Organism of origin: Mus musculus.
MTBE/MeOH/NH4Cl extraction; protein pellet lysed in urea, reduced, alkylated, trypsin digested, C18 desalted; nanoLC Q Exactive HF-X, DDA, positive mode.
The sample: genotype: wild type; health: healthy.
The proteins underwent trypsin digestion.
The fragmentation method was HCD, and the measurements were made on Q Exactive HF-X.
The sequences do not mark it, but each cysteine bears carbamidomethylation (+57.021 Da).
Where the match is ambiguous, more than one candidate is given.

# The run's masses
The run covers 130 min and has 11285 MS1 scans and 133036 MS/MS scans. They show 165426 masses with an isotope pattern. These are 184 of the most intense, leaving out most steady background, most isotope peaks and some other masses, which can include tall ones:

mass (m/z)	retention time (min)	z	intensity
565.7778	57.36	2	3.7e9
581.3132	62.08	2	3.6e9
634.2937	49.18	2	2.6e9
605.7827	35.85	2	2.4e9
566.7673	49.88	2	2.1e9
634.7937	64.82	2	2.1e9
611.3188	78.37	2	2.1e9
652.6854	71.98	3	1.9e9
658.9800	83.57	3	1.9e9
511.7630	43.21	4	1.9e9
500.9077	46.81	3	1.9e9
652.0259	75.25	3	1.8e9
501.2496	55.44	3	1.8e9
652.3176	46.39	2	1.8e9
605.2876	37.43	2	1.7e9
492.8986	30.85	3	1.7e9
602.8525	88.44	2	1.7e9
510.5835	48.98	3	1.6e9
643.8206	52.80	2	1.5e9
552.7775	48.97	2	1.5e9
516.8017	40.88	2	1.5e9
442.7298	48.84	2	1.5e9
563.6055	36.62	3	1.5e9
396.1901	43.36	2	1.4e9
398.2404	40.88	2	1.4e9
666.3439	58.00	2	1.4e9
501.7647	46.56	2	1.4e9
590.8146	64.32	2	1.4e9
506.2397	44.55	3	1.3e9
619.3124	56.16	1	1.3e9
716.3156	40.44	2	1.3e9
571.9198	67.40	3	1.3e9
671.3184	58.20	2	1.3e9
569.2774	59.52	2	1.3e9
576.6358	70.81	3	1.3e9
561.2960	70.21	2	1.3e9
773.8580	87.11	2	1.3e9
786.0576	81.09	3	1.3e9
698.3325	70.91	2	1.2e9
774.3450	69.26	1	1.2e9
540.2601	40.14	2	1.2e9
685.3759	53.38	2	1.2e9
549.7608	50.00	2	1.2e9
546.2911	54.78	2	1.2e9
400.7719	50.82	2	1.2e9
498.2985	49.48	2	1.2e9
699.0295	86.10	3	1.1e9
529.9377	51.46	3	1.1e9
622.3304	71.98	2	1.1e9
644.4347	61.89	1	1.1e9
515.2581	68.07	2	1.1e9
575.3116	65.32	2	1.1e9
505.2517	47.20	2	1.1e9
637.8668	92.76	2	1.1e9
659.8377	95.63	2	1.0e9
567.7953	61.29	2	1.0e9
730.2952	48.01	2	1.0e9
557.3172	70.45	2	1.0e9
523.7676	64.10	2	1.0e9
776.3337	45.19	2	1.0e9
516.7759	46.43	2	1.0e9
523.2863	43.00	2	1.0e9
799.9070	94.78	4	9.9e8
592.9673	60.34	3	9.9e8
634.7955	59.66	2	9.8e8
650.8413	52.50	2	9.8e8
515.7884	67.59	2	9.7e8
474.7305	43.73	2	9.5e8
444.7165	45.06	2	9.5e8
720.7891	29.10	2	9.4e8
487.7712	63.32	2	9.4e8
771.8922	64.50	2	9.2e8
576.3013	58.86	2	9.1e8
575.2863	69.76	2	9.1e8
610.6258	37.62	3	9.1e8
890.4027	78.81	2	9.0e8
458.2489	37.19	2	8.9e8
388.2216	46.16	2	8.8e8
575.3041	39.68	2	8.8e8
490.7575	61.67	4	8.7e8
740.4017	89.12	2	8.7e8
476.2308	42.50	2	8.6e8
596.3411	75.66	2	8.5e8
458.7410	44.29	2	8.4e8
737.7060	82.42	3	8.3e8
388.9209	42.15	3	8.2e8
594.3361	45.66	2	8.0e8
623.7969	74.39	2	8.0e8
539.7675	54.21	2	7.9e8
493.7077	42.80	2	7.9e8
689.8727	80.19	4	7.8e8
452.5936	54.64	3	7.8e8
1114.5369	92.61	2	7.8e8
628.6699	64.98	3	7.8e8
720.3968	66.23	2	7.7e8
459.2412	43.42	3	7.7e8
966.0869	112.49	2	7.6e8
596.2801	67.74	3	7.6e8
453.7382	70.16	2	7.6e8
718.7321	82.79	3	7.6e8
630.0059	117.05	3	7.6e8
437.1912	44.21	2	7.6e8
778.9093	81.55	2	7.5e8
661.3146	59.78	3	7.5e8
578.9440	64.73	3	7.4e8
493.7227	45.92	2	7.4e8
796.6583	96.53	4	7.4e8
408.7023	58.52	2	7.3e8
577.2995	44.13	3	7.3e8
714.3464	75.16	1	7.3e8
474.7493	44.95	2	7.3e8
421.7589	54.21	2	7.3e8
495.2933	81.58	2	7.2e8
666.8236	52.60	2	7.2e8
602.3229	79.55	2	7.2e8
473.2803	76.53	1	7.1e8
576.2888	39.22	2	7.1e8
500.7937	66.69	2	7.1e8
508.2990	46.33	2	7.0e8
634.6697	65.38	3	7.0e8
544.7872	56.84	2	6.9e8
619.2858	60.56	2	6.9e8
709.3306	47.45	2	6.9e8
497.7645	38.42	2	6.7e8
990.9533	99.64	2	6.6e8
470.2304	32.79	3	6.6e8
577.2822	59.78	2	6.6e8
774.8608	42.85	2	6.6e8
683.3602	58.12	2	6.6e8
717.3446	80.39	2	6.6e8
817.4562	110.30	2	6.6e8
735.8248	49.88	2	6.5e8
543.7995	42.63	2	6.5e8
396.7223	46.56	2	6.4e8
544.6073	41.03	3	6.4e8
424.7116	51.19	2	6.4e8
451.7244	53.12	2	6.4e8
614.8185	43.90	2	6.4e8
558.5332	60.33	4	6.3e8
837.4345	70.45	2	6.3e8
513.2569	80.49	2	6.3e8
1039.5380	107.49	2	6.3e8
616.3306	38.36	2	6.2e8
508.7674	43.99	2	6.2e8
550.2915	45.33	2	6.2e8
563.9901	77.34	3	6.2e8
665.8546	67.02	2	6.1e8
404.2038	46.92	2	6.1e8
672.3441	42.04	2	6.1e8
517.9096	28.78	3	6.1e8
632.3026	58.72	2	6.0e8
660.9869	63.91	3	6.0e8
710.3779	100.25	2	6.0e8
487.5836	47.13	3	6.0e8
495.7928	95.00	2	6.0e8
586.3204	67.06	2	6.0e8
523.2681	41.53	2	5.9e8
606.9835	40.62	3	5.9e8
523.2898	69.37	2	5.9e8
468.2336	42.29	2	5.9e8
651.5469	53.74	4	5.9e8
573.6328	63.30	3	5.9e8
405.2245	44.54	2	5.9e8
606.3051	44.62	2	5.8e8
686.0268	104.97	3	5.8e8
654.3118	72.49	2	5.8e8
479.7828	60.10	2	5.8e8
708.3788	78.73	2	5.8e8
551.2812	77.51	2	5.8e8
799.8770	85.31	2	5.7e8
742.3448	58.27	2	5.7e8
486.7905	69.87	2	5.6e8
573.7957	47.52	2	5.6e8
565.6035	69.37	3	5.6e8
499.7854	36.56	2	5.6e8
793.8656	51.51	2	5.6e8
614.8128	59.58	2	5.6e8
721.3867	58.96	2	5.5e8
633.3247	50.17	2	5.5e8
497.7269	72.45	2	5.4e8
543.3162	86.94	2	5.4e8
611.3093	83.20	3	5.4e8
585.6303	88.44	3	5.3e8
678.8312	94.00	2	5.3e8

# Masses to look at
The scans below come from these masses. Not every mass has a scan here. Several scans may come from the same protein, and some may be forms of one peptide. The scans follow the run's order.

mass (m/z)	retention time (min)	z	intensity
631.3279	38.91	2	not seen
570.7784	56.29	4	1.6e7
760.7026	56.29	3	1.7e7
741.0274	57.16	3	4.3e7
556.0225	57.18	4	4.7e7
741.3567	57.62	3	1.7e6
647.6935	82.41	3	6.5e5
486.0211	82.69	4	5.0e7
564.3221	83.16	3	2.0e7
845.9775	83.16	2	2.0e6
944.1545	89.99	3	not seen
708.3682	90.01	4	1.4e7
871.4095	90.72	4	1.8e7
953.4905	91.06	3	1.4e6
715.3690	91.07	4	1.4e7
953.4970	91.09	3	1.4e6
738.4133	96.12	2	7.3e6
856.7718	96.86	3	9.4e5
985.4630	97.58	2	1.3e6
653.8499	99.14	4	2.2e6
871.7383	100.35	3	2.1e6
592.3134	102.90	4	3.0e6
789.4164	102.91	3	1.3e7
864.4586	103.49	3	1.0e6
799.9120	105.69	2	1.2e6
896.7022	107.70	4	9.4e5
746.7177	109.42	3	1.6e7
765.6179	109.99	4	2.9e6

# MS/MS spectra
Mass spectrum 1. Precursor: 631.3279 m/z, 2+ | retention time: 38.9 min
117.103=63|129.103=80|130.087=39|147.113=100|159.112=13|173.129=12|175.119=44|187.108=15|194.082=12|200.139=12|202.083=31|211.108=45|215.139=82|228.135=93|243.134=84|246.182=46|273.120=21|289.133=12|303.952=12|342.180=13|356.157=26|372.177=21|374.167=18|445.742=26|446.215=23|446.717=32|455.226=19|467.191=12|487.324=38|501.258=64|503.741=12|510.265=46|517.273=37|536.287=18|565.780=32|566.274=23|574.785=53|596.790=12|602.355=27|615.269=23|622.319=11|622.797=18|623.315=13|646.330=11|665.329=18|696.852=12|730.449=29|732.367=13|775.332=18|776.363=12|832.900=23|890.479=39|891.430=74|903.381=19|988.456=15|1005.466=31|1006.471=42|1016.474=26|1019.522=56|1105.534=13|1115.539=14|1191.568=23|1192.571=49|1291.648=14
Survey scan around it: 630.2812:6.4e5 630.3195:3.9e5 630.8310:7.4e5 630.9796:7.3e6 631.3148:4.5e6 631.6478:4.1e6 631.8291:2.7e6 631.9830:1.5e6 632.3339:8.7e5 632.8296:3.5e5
Proposed peptide: LEECKDAGLVK
Confidence: very strong
From: Aldo-keto reductase family 1 member C13 (Akr1c13, Q8VC28)
Assigned peaks:
  147.113 y1
  243.134 b2
  215.139 a2
  129.103 y1-H2O
  501.258 y9-H2O^2
  1019.522 y9
  574.785 y10^2
  510.265 y9^2
  246.182 y2
  890.479 y8
  130.087 y1-NH3
  487.324 y5
  565.780 y10-H2O^2
  730.449 y7
  602.355 y6
  445.742 y8^2
  1016.474 b9
  566.274 y10-NH3^2
  372.177 b3
  903.381 b8
  775.332 b6
  1115.539 b10
  289.133 internal CK
  622.319 parent-H2O^2

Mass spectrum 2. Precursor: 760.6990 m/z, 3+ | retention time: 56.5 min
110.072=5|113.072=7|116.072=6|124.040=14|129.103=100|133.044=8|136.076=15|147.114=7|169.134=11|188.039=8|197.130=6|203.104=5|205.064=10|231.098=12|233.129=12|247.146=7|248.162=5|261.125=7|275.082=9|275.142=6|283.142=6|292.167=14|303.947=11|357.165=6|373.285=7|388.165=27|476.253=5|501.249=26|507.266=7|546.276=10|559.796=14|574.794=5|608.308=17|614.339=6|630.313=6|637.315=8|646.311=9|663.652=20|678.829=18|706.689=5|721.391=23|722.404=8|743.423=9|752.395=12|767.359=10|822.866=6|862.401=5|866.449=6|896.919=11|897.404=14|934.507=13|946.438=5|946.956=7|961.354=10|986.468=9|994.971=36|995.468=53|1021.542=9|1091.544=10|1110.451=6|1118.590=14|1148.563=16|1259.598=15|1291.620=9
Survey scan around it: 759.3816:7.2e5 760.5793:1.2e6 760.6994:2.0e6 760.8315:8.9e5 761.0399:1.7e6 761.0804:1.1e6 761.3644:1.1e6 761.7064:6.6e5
Proposed peptide: YKPVCNQVECHLYLNQSK
Confidence: strong
From: a variant or close relative of Aldo-keto reductase family 1 member C13 (Akr1c13, Q8VC28)
Assigned peaks:
  129.103 y1-H2O
  995.468 y16^2+i
  994.971 y16^2
  663.652 y16^3
  136.076 Imm-Y
  292.167 b2
  752.395 y6
  896.919 y14^2
  986.468 y16-NH3^2
  646.311 y10^2
  1291.620 y10
  133.044 Imm-C(cam)
  637.315 y10-H2O^2
  147.114 y1
  275.142 b2-NH3
  630.313 b5-H2O
  110.072 Imm-H
  946.438 y15^2
  476.253 y4

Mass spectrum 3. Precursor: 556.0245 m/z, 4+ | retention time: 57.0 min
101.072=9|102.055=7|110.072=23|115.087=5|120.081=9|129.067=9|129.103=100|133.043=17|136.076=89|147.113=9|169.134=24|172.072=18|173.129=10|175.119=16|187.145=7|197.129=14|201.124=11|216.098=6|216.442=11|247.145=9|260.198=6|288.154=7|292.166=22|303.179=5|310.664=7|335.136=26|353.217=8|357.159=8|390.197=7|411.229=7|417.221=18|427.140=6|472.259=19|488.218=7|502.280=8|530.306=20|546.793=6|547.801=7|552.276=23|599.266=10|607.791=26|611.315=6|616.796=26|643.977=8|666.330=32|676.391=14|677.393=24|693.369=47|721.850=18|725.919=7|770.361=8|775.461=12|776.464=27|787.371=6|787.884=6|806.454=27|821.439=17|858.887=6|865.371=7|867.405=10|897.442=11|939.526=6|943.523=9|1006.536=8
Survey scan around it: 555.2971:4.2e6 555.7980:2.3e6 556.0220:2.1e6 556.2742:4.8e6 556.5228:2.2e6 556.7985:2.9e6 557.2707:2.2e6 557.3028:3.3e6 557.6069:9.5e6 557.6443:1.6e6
Proposed peptide: YKPVCNQVECHLYLNQR
Confidence: very strong
From: Aldo-keto reductase family 1 member C13 (Akr1c13, Q8VC28)
Assigned peaks:
  136.076 Imm-Y
  693.369 y5
  666.330 y10^2
  806.454 y6
  607.791 y9-H2O^2
  616.796 y9^2
  169.134 internal PV-CO
  110.072 Imm-H
  552.276 y8^2
  292.166 b2
  530.306 y4
  472.259 y7^2
  721.850 y11-NH3^2
  417.221 y3
  133.043 Imm-C(cam)
  175.119 y1
  197.129 internal PV
  599.266 internal PVCNQ
  867.405 y13^2
  101.072 Imm-Q
  643.977 y15^3
  357.159 internal PVC
  102.055 Imm-E
  858.887 y13-NH3^2
  427.140 internal ECH
  303.179 y2

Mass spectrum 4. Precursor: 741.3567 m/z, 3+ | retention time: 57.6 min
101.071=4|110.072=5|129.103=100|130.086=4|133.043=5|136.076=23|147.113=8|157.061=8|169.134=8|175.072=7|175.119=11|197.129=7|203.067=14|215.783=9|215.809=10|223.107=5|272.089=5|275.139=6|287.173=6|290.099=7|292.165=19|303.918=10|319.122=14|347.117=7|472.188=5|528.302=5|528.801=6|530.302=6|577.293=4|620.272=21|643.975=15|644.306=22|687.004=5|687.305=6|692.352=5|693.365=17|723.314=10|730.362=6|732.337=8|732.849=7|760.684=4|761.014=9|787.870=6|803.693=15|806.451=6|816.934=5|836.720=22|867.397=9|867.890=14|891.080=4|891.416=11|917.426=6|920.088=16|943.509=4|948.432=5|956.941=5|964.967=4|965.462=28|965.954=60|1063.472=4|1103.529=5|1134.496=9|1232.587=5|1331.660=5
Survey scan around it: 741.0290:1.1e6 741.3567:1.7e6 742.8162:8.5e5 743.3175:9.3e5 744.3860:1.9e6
Relative to scan 3, the neutral mass is about 0.98 Da heavier. Shared peaks include that scan's b2, y1, y4, y5 and y6. Moved by the same mass, divided by the ion's charge: that scan's y13^2 to 867.890, y15^3 to 644.306.
Proposed peptide: YKPVCN[+0.9840]QVECHLYLNQR
Confidence: strong
From: Aldo-keto reductase family 1 member C13 (Akr1c13, Q8VC28)
Assigned peaks:
  965.954 y15^2
  136.076 Imm-Y
  644.306 y15^3
  292.165 b2
  693.365 y5
  867.890 y13^2
  891.416 b7
  175.119 y1
  806.451 y6
  917.426 y14^2
  275.139 b2-NH3
  787.870 y12^2
  730.362 y11^2
  530.302 y4
  1103.529 y8
  687.004 y16^3
  472.188 internal PVCN[+0.9840]
  956.941 y15-H2O^2
  1331.660 y10
  1232.587 y9
  110.072 Imm-H
  133.043 Imm-C(cam)
  943.509 y7
  101.071 Imm-Q

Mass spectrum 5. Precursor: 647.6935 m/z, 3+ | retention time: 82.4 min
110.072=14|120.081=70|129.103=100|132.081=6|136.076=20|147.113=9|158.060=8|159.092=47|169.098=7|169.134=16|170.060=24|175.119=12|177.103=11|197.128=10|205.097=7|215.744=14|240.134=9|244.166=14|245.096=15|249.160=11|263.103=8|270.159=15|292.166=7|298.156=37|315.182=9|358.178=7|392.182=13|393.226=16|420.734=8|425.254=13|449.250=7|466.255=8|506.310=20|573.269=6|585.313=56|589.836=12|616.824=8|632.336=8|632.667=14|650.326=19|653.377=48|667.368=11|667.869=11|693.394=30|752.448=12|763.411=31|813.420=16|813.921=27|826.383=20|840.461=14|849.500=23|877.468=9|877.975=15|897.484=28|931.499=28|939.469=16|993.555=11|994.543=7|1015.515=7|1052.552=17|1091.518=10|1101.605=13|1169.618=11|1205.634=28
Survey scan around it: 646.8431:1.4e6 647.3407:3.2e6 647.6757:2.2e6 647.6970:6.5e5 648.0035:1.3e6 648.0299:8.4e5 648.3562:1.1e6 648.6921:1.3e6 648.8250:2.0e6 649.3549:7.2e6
Proposed peptide: LNDGHLIPALGFGTYKPK
Confidence: strong
From: Aldo-keto reductase family 1 member C13 (Akr1c13, Q8VC28)
Assigned peaks:
  129.103 y1-H2O
  120.081 Imm-F
  763.411 b7
  693.394 y6
  931.499 b9
  897.484 y8
  136.076 Imm-Y
  650.326 b6
  244.166 y2
  840.461 y7
  110.072 Imm-H
  1101.605 b11
  589.836 y11^2
  147.113 y1
  420.734 y7^2
  466.255 b9^2
  449.250 y8^2
Likely also present: WKYEKPDGSPVFIAFR [z=3] - y1 175.119, b2 315.182, y3 393.226, y4 506.310, y5 653.377, y6 752.448, y7 849.500, y9 993.555, b9 1091.518, y11 1205.634

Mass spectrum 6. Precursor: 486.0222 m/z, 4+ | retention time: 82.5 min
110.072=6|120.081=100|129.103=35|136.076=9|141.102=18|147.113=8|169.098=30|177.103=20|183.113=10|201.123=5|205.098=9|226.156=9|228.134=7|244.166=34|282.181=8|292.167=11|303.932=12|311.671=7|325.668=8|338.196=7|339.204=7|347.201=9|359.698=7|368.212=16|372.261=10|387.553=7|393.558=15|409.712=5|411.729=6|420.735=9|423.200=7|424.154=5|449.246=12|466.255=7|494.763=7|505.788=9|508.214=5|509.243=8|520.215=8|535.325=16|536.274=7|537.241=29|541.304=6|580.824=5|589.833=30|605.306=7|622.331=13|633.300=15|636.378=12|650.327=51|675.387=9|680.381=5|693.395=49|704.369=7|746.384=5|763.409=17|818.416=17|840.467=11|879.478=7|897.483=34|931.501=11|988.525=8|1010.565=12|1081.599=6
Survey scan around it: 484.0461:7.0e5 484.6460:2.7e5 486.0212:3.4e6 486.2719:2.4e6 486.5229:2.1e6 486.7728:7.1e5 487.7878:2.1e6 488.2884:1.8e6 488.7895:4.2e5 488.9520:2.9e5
The same neutral mass as scan 5, at another charge and at about the same time. The peaks in common include scan 5's y1, y2, y6, y7, y7^2, y8, y8^2 and y11^2.
Proposed peptide: LNDGHLIPALGFGTYKPK
Confidence: very strong
From: Aldo-keto reductase family 1 member C13 (Akr1c13, Q8VC28)
Assigned peaks:
  120.081 Imm-F
  650.327 b6
  693.395 y6
  129.103 y1-H2O
  244.166 y2
  897.483 y8
  589.833 y11^2
  169.098 internal PA
  537.241 b5
  177.103 internal GF-CO
  141.102 internal PA-CO
  763.409 b7
  535.325 y4
  633.300 b6-NH3
  393.558 y11^3
  622.331 a6
  1010.565 y9
  449.246 y8^2
  636.378 y5
  292.167 internal YK
  931.501 b9
  840.467 y7
  372.261 y3
  347.201 y6^2
  505.788 y9^2
  205.098 internal GF
  420.735 y7^2
  675.387 y6-H2O
  136.076 Imm-Y
  226.156 y2-H2O
  520.215 b5-NH3
  325.668 b6^2
  282.181 internal IPA
  147.113 y1
  423.200 internal DGHL
  466.255 b9^2
  339.204 internal PALG
  228.134 b2
  879.478 y8-H2O
  338.196 y6-H2O^2
  110.072 Imm-H
  411.729 y7-H2O^2
  541.304 y10^2
  1081.599 y10
  746.384 b7-NH3
  580.824 y11-H2O^2

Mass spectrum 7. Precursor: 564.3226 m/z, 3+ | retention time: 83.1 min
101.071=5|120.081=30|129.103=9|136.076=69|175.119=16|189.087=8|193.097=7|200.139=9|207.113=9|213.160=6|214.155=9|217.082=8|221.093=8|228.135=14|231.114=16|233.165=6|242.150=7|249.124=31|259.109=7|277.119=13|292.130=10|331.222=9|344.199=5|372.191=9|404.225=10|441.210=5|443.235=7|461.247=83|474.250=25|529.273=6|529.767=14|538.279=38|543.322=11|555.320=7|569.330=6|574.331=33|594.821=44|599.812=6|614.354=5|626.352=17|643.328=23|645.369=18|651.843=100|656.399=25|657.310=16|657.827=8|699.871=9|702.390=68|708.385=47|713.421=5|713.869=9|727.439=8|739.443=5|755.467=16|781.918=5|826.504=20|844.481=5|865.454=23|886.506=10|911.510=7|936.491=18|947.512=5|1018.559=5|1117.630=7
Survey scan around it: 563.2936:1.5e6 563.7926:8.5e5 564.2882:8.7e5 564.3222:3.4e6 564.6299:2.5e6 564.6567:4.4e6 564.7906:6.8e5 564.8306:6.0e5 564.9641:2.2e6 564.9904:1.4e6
Proposed peptide: SKDIVLVAYGALGTQR
Confidence: very strong
From: Aldo-keto reductase family 1 member C13 (Akr1c13, Q8VC28)
Assigned peaks:
  461.247 y4
  136.076 Imm-Y
  702.390 y7
  574.331 y5
  656.399 b6
  865.454 y8
  826.504 b8
  936.491 y9
  645.369 y6
  755.467 b7
  175.119 y1
  404.225 y3
  292.130 internal AYG
  443.235 y4-H2O
  1117.630 b11
  242.150 internal GAL
  101.071 Imm-Q

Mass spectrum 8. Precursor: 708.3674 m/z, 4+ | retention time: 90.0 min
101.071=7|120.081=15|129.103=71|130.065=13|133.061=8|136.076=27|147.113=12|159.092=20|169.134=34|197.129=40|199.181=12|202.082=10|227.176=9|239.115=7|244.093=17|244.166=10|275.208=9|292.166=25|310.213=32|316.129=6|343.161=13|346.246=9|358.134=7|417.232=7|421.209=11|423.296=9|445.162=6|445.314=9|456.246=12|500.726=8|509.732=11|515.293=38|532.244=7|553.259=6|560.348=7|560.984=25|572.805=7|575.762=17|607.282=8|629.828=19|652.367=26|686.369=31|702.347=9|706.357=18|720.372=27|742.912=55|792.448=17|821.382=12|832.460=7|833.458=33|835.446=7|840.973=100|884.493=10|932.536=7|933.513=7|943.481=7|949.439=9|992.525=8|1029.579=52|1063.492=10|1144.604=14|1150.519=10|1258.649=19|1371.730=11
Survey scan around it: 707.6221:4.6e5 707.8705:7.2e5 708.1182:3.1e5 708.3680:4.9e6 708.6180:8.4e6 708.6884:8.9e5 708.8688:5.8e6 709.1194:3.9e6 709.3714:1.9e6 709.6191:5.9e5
Proposed peptide: YKEWVDQNSPVLLNDPVLCDVAKK
Confidence: very strong
From: Aldo-keto reductase family 1 member C13 (Akr1c13, Q8VC28)
Assigned peaks:
  840.973 y15^2
  129.103 y1-H2O
  742.912 y13^2
  1029.579 y9
  197.129 internal PV
  515.293 y9^2
  169.134 internal PV-CO
  833.458 y7
  310.213 internal PVL
  686.369 y12^2
  136.076 Imm-Y
  720.372 y6
  652.367 internal PVLLND
  560.984 y15^3
  292.166 b2
  159.092 Imm-W
  1258.649 y11
  629.828 y11^2
  706.357 b5
  792.448 y14^2
  244.093 internal DQ
  575.762 b9^2
  1144.604 y10
  343.161 internal VDQ
  821.382 b6
  199.181 internal LL-CO
  147.113 y1
  456.246 internal LLND
  421.209 b3
  1371.730 y12
  884.493 y16^2
  202.082 internal NS
  1063.492 b8
  1150.519 b9
  949.439 b7
  445.314 y4
  275.208 y2
  227.176 internal LL
  423.296 internal PVLL
  346.246 y3
  417.232 y7^2
  572.805 y10^2
  101.071 Imm-Q
  832.460 y15-NH3^2
  532.244 b8^2
  358.134 internal DQN
  316.129 internal EW

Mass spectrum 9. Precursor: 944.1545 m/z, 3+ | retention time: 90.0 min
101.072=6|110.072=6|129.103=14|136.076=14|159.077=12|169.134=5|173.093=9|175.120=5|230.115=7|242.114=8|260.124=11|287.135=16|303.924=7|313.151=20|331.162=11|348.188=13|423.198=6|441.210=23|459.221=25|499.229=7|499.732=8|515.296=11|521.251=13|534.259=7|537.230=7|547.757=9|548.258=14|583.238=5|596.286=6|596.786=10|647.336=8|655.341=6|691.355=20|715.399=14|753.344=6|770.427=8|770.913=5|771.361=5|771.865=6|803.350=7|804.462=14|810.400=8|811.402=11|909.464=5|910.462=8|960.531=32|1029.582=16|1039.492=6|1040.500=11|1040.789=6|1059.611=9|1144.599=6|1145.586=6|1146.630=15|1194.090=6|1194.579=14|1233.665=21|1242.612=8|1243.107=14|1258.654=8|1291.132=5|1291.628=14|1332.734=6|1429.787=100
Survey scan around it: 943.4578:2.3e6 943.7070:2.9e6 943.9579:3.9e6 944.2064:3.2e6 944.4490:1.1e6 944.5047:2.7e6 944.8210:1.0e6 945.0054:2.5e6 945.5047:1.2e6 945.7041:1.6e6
The same neutral mass as scan 8, in a different charge state and at about the same time. The peaks in common include scan 8's y9, y9^2, y10 and y11.
Proposed peptide: YKEWVDQNSPVLLNDPVLCDVAKK
Confidence: weak
From: Aldo-keto reductase family 1 member C13 (Akr1c13, Q8VC28), if the peptide is right
Assigned peaks:
  1029.582 y9
  1243.107 b21^2
  129.103 y1-H2O
  136.076 Imm-Y
  515.296 y9^2
  1258.654 y11
  101.072 Imm-Q
  1144.599 y10

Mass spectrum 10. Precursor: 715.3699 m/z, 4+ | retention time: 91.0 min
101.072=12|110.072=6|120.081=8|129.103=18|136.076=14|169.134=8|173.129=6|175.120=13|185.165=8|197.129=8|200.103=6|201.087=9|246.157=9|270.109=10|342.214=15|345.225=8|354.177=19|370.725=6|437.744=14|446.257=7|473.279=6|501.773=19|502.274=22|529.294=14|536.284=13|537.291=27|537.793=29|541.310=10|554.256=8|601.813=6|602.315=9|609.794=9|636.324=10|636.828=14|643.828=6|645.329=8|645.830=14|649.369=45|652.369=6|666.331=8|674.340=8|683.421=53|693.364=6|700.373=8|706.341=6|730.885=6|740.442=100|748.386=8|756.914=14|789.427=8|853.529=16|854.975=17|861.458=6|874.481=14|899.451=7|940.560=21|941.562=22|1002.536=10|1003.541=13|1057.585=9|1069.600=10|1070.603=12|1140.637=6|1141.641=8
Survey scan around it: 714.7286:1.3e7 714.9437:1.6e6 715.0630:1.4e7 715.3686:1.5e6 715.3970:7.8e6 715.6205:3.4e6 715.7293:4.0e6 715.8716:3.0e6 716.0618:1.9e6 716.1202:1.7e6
Proposed peptide: YKEWVDQNSPVLLNDPVLCDVAKR
Confidence: strong
From: a variant or close relative of Aldo-keto reductase family 1 member C13 (Akr1c13, Q8VC28)
Assigned peaks:
  854.975 y15^2
  136.076 Imm-Y
  756.914 y13^2
  529.294 y9^2
  175.120 y1
  101.072 Imm-Q
  1057.585 y9
  700.373 y12^2
  748.386 y6
  643.828 y11^2
  861.458 y7
Likely also present: GIHVEIPGAQAESLGPLQVAR [z=3] - y2 246.157, y3 345.225, b5 536.284, b6 649.369, y6 683.421, y7 740.442, y8 853.529, b9 874.481, y9 940.560, b10 1002.536, y10 1069.600, y11 1140.637

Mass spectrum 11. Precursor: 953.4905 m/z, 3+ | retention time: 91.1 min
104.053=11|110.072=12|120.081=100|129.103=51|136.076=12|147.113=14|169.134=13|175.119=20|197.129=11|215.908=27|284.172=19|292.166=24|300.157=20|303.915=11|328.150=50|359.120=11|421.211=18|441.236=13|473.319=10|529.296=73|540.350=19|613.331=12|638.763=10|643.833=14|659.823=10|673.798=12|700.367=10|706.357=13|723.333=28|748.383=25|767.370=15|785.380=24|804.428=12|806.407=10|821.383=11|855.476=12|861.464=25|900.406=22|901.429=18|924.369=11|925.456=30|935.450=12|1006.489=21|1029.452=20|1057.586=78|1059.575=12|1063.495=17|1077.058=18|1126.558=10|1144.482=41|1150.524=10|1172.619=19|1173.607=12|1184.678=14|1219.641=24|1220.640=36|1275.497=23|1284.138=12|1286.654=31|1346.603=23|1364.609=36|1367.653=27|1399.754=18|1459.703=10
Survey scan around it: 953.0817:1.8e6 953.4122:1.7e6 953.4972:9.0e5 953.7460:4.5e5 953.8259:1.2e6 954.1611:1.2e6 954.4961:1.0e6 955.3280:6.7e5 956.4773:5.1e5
Same neutral mass as scan 10, at another charge and at about the same time. The peaks in common include that scan's y1, y6, y7, y9, y9^2, y11^2 and y12^2.
Proposed peptide: YKEWVDQNSPVLLNDPVLCDVAKR
Confidence: very strong
From: a variant or close relative of Aldo-keto reductase family 1 member C13 (Akr1c13, Q8VC28)
Assigned peaks:
  1057.586 y9
  529.296 y9^2
  1286.654 y11
  748.383 y6
  861.464 y7
  1219.641 y21^2
  292.166 b2
  175.119 y1
  1172.619 y10
  421.211 b3
  1077.058 y19^2
  901.429 b15^2
  1399.754 y12
  1063.495 b8
  643.833 y11^2
  706.357 b5
  1284.138 y22^2
  136.076 Imm-Y
  821.383 b6
  700.367 y12^2
  1150.524 b9
  473.319 y4
  1459.703 b12

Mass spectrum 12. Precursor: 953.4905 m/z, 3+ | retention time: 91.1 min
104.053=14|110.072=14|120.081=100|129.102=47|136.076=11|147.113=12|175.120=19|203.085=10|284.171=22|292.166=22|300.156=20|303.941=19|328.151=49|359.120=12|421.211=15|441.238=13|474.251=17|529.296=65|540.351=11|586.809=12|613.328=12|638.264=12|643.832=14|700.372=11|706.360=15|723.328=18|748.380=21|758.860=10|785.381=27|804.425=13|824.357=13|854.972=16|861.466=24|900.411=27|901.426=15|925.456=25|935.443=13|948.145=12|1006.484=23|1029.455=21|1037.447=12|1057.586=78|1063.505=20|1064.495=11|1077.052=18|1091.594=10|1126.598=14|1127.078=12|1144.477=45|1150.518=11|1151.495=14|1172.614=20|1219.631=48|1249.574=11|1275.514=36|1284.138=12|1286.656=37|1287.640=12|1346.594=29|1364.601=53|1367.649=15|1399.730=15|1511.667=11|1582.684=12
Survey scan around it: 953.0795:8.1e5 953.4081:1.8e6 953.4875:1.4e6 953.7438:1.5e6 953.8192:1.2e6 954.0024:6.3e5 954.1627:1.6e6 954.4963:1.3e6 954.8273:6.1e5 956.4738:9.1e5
The same precursor as scan 11 and at about the same time. Shared peaks include that scan's y10, y11, y11^2, y12, y12^2, y19^2, y21^2 and y22^2.
Proposed peptide: YKEWVDQNSPVLLNDPVLCDVAKR
Confidence: very strong
From: a variant or close relative of Aldo-keto reductase family 1 member C13 (Akr1c13, Q8VC28)
Assigned peaks:
  1057.586 y9
  529.296 y9^2
  1219.631 y21^2
  1286.656 y11
  861.466 y7
  292.166 b2
  748.380 y6
  1172.614 y10
  175.120 y1
  1077.052 y19^2
  854.972 y15^2
  706.360 b5
  421.211 b3
  1399.730 y12
  1126.598 y20^2
  643.832 y11^2
  586.809 y10^2
  1284.138 y22^2
  700.372 y12^2
  136.076 Imm-Y
  1150.518 b9

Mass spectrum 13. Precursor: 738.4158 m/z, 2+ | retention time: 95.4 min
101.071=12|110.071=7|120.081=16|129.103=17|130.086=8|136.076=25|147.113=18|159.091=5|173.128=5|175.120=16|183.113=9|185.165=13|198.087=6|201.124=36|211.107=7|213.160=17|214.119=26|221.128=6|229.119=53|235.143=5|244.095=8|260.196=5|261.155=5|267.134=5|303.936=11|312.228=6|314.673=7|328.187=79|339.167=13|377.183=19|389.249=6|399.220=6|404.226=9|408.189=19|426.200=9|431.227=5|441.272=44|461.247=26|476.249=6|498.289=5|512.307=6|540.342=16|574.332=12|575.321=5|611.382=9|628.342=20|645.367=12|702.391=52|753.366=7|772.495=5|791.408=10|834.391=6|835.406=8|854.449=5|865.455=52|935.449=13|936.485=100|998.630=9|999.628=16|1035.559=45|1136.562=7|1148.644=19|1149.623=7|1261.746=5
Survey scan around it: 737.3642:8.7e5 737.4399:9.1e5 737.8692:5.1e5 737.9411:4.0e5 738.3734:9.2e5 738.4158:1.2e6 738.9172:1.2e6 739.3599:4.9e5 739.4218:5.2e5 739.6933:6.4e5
Relative to scan 7, this peptide measures about 215.13 Da lighter. The peaks in common include that scan's y1, y3, y4, y5, y6, y7, y8 and y9. Shifted by that mass: scan 7's b6 to 441.272 (b4 here), b7 to 540.342 (b5 here), b8 to 611.382 (b6 here).
Proposed peptide: DIVLVAYGALGTQR
Confidence: very strong
From: Aldo-keto reductase family 1 member C13 (Akr1c13, Q8VC28) (or a close relative)
Assigned peaks:
  936.485 y9
  328.187 b3
  229.119 b2
  702.391 y7
  865.455 y8
  1035.559 y10
  441.272 b4
  201.124 a2
  461.247 y4
  136.076 Imm-Y
  628.342 y6-NH3
  1148.644 y11
  213.160 internal IV
  175.120 y1
  540.342 b5
  185.165 internal IV-CO
  574.332 y5
  645.367 y6
  101.071 Imm-Q
  611.382 b6
  404.226 y3
  211.107 b2-H2O
  312.228 internal VLV
Likely also present: VNYVVQEAIVVIK [z=2] - y1 147.113, b2 214.119, y2 260.196, b3 377.183, b4 476.249, b5 575.321, y9 998.630

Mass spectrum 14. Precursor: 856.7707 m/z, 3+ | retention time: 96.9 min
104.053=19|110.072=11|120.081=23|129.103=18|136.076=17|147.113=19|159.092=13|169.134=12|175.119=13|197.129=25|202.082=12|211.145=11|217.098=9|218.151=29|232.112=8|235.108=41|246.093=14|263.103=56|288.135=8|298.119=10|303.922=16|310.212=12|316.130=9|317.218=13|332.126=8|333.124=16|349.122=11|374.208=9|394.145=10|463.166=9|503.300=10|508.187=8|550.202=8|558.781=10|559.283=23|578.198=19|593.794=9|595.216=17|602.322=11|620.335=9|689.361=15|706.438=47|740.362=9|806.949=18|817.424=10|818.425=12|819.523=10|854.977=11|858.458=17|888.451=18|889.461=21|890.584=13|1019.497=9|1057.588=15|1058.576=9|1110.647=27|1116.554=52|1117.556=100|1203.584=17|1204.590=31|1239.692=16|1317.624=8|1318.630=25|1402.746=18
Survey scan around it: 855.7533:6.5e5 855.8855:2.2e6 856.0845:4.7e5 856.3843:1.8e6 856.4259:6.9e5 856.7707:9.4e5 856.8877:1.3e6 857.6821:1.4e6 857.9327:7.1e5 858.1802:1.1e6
Proposed peptide: EWVDQNSPVLLNDPVLCDVAKR at M+1
Confidence: weak
From: a variant or close relative of Aldo-keto reductase family 1 member C13 (Akr1c13, Q8VC28), if the peptide is right
Assigned peaks:
  1057.588 y9
  175.119 y1
  159.092 Imm-W
  854.977 y15^2
  298.119 b2-H2O
  316.130 b2
  288.135 a2

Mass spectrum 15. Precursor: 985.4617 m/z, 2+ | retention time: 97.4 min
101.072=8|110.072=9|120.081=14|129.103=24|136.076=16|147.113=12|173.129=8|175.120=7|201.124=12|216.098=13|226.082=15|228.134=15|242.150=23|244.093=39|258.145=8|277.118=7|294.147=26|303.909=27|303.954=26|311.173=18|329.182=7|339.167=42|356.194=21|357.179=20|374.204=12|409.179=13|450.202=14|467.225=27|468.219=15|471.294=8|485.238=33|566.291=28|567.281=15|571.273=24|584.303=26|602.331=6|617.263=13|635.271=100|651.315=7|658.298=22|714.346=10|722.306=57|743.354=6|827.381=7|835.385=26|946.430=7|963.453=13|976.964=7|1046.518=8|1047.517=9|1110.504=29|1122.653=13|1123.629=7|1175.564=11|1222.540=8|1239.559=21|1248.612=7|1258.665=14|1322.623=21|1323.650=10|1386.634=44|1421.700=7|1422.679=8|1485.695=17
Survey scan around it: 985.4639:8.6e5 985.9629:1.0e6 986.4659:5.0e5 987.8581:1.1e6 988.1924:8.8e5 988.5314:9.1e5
Proposed peptide: ENLQVFEFQLSPEDM[+15.9949]K
Confidence: very strong
From: a variant or close relative of Aldo-keto reductase family 1 member C13 (Akr1c13, Q8VC28)
Assigned peaks:
  635.271 y5
  722.306 y6
  1386.634 y11
  339.167 b3-H2O
  244.093 b2
  485.238 b4
  1110.504 y9
  566.291 b5-H2O
  467.225 b4-H2O
  584.303 b5
  835.385 y7
  294.147 y2
  571.273 y5-CH4SO
  129.103 y1-H2O
  242.150 internal LQ
  1322.623 y11-CH4SO
  356.194 internal NLQ
  1239.559 y10
  357.179 b3
  1485.695 y12
  228.134 internal NL
  567.281 b5-NH3
  226.082 b2-H2O
  120.081 Imm-F
  617.263 y5-H2O
  963.453 y8
  409.179 y3
  216.098 a2
  201.124 internal LS
  147.113 y1
  1175.564 y10-CH4SO
  714.346 b6-NH3
  1047.517 y9-CH4SO+i
  101.072 Imm-Q
  1046.518 y9-CH4SO
  173.129 internal LS-CO
  1222.540 y10-NH3
  976.964 parent-NH3^2
  277.118 y2-NH3
  1248.612 b10
  1421.700 y12-CH4SO
  946.430 y8-NH3
  329.182 a3
  743.354 y12^2

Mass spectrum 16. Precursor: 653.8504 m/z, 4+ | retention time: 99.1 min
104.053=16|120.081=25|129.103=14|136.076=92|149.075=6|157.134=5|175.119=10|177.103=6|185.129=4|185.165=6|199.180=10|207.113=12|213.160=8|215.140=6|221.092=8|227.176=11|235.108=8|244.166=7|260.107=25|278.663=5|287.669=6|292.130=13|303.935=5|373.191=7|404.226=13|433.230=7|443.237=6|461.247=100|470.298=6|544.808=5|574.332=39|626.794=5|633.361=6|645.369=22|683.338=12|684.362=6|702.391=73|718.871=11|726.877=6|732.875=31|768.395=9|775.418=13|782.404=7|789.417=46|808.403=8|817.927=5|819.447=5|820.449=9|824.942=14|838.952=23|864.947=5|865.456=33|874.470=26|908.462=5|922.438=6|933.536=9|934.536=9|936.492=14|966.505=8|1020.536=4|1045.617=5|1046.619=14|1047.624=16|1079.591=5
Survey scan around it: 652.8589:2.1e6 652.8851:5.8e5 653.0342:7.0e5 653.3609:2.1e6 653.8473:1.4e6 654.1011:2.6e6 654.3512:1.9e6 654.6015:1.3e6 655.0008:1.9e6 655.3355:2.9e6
Relative to scan 7, the neutral mass is about 921.43 Da heavier. Shared peaks include that scan's y1, y3, y4, y5, y6, y7, y8 and y9.
Proposed peptide: KLLDYCESKDIVLVAYGALGTQR
Confidence: very strong
From: Aldo-keto reductase family 1 member C13 (Akr1c13, Q8VC28)
Assigned peaks:
  461.247 y4
  136.076 Imm-Y
  702.391 y7
  789.417 b13^2
  574.332 y5
  865.456 y8
  732.875 b12^2
  874.470 b15^2
  838.952 b14^2
  645.369 y6
  936.492 y9
  292.130 internal AYG
  404.226 y3
  683.338 b11^2
  207.113 internal AY-CO
  227.176 internal LL
  175.119 y1
  199.180 internal LL-CO
  213.160 internal IV
  235.108 internal AY
  221.092 internal YG
  433.230 y8^2
  287.669 y5^2
  443.237 y4-H2O
  470.298 b4
  633.361 b5
  185.165 internal IV-CO
  922.438 b7
  157.134 internal AL-CO
  626.794 b10^2
  278.663 y5-H2O^2
  185.129 internal AL

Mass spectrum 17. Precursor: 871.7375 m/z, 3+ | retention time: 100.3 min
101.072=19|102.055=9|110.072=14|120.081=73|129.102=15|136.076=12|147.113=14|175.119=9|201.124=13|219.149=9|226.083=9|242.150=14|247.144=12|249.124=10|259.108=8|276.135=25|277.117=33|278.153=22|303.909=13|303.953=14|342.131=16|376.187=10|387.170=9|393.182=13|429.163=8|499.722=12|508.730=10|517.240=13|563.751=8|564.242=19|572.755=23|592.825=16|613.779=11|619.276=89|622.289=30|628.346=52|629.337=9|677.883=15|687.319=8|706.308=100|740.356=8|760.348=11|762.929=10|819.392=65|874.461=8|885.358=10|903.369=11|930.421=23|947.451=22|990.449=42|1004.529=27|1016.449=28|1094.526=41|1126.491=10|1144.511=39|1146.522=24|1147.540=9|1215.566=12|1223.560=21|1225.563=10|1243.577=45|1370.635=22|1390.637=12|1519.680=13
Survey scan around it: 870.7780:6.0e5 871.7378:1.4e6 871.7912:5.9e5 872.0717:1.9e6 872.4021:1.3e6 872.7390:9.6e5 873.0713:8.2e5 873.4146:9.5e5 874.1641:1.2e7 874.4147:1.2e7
Proposed peptide: ENEMRENLQVFEFQLSPEDMK
Confidence: very strong
From: a variant or close relative of Aldo-keto reductase family 1 member C13 (Akr1c13, Q8VC28)
Assigned peaks:
  706.308 y6
  619.276 y5
  120.081 Imm-F
  819.392 y7
  1243.577 b10
  1094.526 y9
  1144.511 b9
  277.117 internal FE
  622.289 b10^2
  1016.449 b8
  276.135 internal FQ
  930.421 y8-NH3
  572.755 b9^2
  947.451 y8
  1370.635 y11
  278.153 y2
  1223.560 y10
  101.072 Imm-Q
  564.242 b9-NH3^2
  342.131 internal PED
  129.102 y1-H2O
  147.113 y1
  242.150 internal LQ
  393.182 y3
  201.124 internal LS
  1519.680 b12
  1390.637 b11
  499.722 b8-H2O^2
  247.144 internal VF
  903.369 b7
  760.348 b12^2
  613.779 b10-NH3^2
  376.187 internal VFE
  885.358 b7-H2O
  249.124 internal FE-CO
  508.730 b8^2
  1225.563 b10-H2O
  1126.491 b9-H2O
  102.055 a1
  226.083 b2-H2O
  219.149 internal VF-CO
  687.319 b11-NH3^2
  259.108 internal FE-H2O
  429.163 internal SPED
  563.751 b9-H2O^2

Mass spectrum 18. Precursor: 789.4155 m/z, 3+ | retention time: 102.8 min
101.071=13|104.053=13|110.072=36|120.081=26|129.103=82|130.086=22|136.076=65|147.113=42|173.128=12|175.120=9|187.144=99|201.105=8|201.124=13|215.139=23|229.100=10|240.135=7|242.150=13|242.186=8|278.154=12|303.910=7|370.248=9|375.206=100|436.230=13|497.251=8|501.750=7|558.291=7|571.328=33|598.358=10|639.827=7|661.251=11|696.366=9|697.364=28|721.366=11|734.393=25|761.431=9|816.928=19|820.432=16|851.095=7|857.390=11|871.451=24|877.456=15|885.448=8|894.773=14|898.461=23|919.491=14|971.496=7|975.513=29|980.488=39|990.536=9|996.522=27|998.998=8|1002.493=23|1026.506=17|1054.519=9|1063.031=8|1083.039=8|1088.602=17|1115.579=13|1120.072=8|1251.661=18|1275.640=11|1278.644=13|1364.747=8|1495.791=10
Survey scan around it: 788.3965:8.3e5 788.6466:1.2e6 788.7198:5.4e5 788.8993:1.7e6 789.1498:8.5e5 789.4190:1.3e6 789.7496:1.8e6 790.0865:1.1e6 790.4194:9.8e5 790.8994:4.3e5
Proposed peptide: KLQLDYVDLYIMHYPVPMK
Confidence: very strong
From: Aldo-keto reductase family 1 member C13 (Akr1c13, Q8VC28)
Assigned peaks:
  375.206 y3
  129.103 y1-H2O
  136.076 Imm-Y
  147.113 y1
  110.072 Imm-H
  571.328 y5
  975.513 b8
  996.522 b16^2
  734.393 y6
  871.451 y7
  898.461 b14^2
  1002.493 y8
  130.086 y1-NH3
  816.928 b13^2
  1251.661 b10
  1088.602 b9
  101.071 Imm-Q
  436.230 y7^2
  1278.644 y10
  104.053 Imm-M
  242.150 internal LQ
  1115.579 y9
  278.154 y2
  598.358 b5
  229.100 internal PM
  1495.791 b12
  370.248 b3
  696.366 y11^2
  1054.519 y17-NH3^2
  497.251 internal HYPV
  1364.747 b11
  201.105 internal PM-CO
  242.186 b2
  998.998 y16^2
  1063.031 y17^2
  558.291 y9^2
  639.827 y10^2
  501.750 y8^2

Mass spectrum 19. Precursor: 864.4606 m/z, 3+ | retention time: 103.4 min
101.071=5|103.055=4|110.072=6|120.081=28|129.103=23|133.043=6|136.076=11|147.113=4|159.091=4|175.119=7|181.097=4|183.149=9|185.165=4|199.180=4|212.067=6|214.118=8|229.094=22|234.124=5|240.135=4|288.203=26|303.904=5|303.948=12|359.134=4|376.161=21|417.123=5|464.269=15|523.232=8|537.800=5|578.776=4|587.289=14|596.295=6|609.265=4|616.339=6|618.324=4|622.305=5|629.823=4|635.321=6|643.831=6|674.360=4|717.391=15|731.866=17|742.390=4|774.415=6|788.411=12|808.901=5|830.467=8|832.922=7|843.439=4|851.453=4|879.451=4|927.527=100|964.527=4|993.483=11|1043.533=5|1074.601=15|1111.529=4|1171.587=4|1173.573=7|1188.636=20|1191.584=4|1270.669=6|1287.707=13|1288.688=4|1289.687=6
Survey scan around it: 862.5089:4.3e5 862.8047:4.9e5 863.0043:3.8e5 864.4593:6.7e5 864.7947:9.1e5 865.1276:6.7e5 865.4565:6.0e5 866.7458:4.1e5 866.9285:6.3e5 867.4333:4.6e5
Proposed peptide: NNFFVEKNPTIVNFPITNVDLR
Confidence: very strong
From: Ubiquitin carboxyl-terminal hydrolase 39 (Usp39, Q3TIX9)
Assigned peaks:
  927.527 y8
  120.081 Imm-F
  288.203 y2
  229.094 b2
  376.161 b3
  1188.636 y10
  464.269 y8^2
  1074.601 y9
  717.391 y6
  587.289 b10-H2O^2
  1287.707 y11
  993.483 b8
  214.118 internal VN
  523.232 b4
  830.467 y7
  832.922 b14^2
  1173.573 b10-H2O
  175.119 y1
  596.295 b10^2
  616.339 y5
  212.067 b2-NH3
  643.831 b11-H2O^2
  1270.669 y11-NH3
  537.800 y9^2
  622.305 b5
  359.134 b3-NH3
  1191.584 b10
  879.451 b7

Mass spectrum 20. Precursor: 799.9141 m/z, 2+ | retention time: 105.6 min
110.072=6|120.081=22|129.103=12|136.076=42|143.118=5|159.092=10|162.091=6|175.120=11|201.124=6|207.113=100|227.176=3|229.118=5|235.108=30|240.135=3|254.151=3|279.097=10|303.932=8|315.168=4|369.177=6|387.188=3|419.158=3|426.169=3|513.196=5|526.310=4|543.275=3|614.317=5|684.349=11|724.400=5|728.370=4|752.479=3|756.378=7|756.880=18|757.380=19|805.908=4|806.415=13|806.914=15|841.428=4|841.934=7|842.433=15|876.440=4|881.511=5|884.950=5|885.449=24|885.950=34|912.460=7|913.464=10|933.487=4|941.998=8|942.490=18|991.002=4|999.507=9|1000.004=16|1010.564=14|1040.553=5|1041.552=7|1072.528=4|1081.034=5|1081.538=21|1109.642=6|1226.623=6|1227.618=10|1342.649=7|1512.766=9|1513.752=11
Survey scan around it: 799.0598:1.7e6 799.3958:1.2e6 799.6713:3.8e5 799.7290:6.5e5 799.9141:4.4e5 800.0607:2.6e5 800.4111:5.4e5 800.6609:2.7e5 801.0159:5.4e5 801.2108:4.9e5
Proposed peptide: ESSWVEELLTLHR
Confidence: strong
From: Ectonucleotide pyrophosphatase/phosphodiesterase family member 1 (Enpp1, P06802)
Assigned peaks:
  1010.564 y8
  175.120 y1
  159.092 Imm-W
  110.072 Imm-H
  1109.642 y9
  881.511 y7
  526.310 y4
  752.479 y6
Likely also present: SFYDLSAVGLDGEKIDFNTFR [z=3] - b2 235.108, b4 513.196, y5 684.349, y7 912.460, y8 1040.553, y10 1226.623

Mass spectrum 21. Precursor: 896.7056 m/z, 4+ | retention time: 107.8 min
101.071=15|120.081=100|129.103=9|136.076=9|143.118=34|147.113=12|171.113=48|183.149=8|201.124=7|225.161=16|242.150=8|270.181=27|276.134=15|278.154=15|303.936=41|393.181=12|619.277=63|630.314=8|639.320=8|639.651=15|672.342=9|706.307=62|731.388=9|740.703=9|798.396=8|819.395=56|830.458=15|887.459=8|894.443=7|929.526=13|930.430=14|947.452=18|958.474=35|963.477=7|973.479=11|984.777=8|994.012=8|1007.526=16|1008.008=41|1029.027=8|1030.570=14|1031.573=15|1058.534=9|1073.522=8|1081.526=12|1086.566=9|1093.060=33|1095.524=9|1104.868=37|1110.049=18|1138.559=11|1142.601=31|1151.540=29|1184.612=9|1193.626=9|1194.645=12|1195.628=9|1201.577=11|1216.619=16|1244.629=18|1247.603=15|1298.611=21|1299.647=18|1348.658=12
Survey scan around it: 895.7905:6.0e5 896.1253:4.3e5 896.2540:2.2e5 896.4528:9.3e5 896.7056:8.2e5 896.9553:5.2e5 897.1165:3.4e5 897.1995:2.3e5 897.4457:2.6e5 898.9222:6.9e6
Proposed peptide: GIVPLAQSFKENEMRENLQVFGFQLSPEDMK at M+2
Confidence: strong
From: Aldo-keto reductase family 1 member C13 (Akr1c13, Q8VC28)
Assigned peaks:
  120.081 Imm-F
  619.277 y5
  706.307 y6
  819.395 y7
  171.113 b2
  1104.868 y28^3
  143.118 a2
  1093.060 b19^2
  1142.601 b20^2
  1151.540 y10
  270.181 b3
  1298.611 y11
  947.452 y8
  1244.629 b22^2
  101.071 Imm-Q
  276.134 internal FQ
  278.154 y2
  930.430 y8-NH3
  147.113 y1
  393.181 y3
  129.103 y1-H2O
  242.150 internal LQ
  1029.027 b18^2
  201.124 internal LS
  963.477 b17-H2O^2

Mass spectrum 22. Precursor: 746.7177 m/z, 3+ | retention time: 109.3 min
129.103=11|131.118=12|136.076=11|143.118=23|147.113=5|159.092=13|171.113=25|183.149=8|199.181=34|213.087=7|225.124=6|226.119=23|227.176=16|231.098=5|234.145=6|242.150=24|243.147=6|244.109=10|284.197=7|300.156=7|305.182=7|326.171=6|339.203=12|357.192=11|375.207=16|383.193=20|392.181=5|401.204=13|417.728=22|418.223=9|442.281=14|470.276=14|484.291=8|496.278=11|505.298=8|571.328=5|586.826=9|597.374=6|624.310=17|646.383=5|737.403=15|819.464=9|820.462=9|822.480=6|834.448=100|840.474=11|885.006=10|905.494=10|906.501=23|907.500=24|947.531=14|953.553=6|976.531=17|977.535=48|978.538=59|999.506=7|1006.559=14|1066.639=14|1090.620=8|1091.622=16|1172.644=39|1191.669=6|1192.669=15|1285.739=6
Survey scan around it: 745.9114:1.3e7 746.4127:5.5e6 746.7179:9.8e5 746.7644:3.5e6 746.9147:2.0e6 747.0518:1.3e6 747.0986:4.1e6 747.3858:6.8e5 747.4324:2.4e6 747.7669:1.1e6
Relative to scan 18, the neutral mass is about 128.09 Da lighter. Recurring here: scan 18's y1, y3 and y5. Moved by the same mass: scan 18's b3 to 242.150 (b2 here).
Proposed peptide: LQLDYVDLYIMHYPVPMK
Confidence: weak
From: Aldo-keto reductase family 1 member C13 (Akr1c13, Q8VC28), if the peptide is right
Assigned peaks:
  242.150 b2
  375.207 y3
  129.103 y1-H2O
  136.076 Imm-Y
  225.124 b2-NH3
  147.113 y1
  571.328 y5
Likely also present: LLGWIQNKLPQLPITNFSR [z=3] - b2 227.176, b3 284.197, b4 470.276, y5 624.310, y7 834.448, y8 947.531, b8 953.553, b9 1066.639, y10 1172.644

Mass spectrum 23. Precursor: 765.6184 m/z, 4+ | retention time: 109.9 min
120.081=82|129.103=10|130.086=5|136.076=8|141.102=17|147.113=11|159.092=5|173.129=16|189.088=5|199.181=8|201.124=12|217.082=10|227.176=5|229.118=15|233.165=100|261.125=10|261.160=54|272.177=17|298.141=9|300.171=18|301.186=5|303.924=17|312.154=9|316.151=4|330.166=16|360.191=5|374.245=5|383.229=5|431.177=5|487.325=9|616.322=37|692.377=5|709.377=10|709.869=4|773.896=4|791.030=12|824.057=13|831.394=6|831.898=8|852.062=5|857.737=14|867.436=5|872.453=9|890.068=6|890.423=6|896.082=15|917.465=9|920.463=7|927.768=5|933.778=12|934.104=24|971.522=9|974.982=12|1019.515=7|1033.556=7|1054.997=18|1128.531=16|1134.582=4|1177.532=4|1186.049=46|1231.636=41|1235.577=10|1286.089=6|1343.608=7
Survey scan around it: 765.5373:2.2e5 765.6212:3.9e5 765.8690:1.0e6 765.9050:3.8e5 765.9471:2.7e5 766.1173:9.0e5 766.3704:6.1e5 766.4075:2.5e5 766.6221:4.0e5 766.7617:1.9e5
Relative to scan 1, the neutral mass is about 1797.80 Da heavier. Shared peaks include that scan's y1, y5 and y9.
Proposed peptide: FLLDTVDFCDTWERLEECKDAGLVK
Confidence: very strong
From: a variant or close relative of Aldo-keto reductase family 1 member C13 (Akr1c13, Q8VC28)
Assigned peaks:
  233.165 a2
  120.081 Imm-F
  261.160 b2
  1186.049 y19^2
  934.104 y23^3+i
  1054.997 y17^2
  1128.531 y18^2
  173.129 internal TV-CO
  330.166 internal LDT
  229.118 internal LD
  896.082 y22^3
  857.737 y21^3
  824.057 y20^3
  974.982 y16^2
  933.778 y23^3
  201.124 internal TV
  791.030 y19^3
  147.113 y1
  129.103 y1-H2O
  217.082 internal DT
  709.377 y12^2
  1235.577 y20^2
  312.154 internal LDT-H2O
  298.141 internal DTV-H2O
  917.465 y15^2
  872.453 y8-H2O
  487.325 y5
  199.181 internal LL-CO
  1343.608 y22^2
  1019.515 y9
  1286.089 y21^2
  130.086 y1-NH3
  431.177 internal DTVD
  159.092 Imm-W
  189.088 internal DT-CO
  374.245 b3
  227.176 internal LL
  316.151 internal DTV
  773.896 y13^2
  1177.532 y19-NH3^2

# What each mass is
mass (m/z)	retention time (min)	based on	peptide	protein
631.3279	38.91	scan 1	LEECKDAGLVK	Akr1c13
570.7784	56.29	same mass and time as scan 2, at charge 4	YKPVCNQVECHLYLNQSK	a variant or close relative of Akr1c13
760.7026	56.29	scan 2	YKPVCNQVECHLYLNQSK	a variant or close relative of Akr1c13
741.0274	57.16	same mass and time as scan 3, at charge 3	YKPVCNQVECHLYLNQR	Akr1c13
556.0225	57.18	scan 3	YKPVCNQVECHLYLNQR	Akr1c13
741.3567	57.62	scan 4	YKPVCN[+0.9840]QVECHLYLNQR	Akr1c13
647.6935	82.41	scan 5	LNDGHLIPALGFGTYKPK	Akr1c13
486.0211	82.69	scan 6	LNDGHLIPALGFGTYKPK	Akr1c13
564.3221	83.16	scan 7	SKDIVLVAYGALGTQR	Akr1c13
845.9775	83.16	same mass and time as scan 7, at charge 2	SKDIVLVAYGALGTQR	Akr1c13
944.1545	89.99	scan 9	YKEWVDQNSPVLLNDPVLCDVAKK (uncertain)	Akr1c13, if the peptide is right
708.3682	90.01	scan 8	YKEWVDQNSPVLLNDPVLCDVAKK	Akr1c13
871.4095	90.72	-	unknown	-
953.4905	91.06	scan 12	YKEWVDQNSPVLLNDPVLCDVAKR	a variant or close relative of Akr1c13
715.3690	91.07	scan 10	YKEWVDQNSPVLLNDPVLCDVAKR	a variant or close relative of Akr1c13
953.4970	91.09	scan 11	YKEWVDQNSPVLLNDPVLCDVAKR	a variant or close relative of Akr1c13
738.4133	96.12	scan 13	DIVLVAYGALGTQR	Akr1c13 (or a close relative)
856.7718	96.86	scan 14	EWVDQNSPVLLNDPVLCDVAKR at M+1 (uncertain)	a variant or close relative of Akr1c13, if the peptide is right
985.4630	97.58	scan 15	ENLQVFEFQLSPEDM[+15.9949]K	a variant or close relative of Akr1c13
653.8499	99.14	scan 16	KLLDYCESKDIVLVAYGALGTQR	Akr1c13
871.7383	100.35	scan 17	ENEMRENLQVFEFQLSPEDMK	a variant or close relative of Akr1c13
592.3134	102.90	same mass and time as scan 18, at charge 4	KLQLDYVDLYIMHYPVPMK	Akr1c13
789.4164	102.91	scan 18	KLQLDYVDLYIMHYPVPMK	Akr1c13
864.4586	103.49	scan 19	NNFFVEKNPTIVNFPITNVDLR	Usp39
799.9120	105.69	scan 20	ESSWVEELLTLHR	Enpp1
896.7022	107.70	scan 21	GIVPLAQSFKENEMRENLQVFGFQLSPEDMK at M+2	Akr1c13
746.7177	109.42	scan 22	LQLDYVDLYIMHYPVPMK (uncertain)	Akr1c13, if the peptide is right
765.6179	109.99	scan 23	FLLDTVDFCDTWERLEECKDAGLVK	a variant or close relative of Akr1c13

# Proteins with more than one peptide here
- Scans 1, 2, 3, 4, 5, 6, 7, 8, 10, 11, 12, 13, 15, 16, 17, 18, 21 and 23: 14 peptides of Aldo-keto reductase family 1 member C13 (Akr1c13, Q8VC28) or of its close relatives. Scans 9, 14 and 22 may belong here too.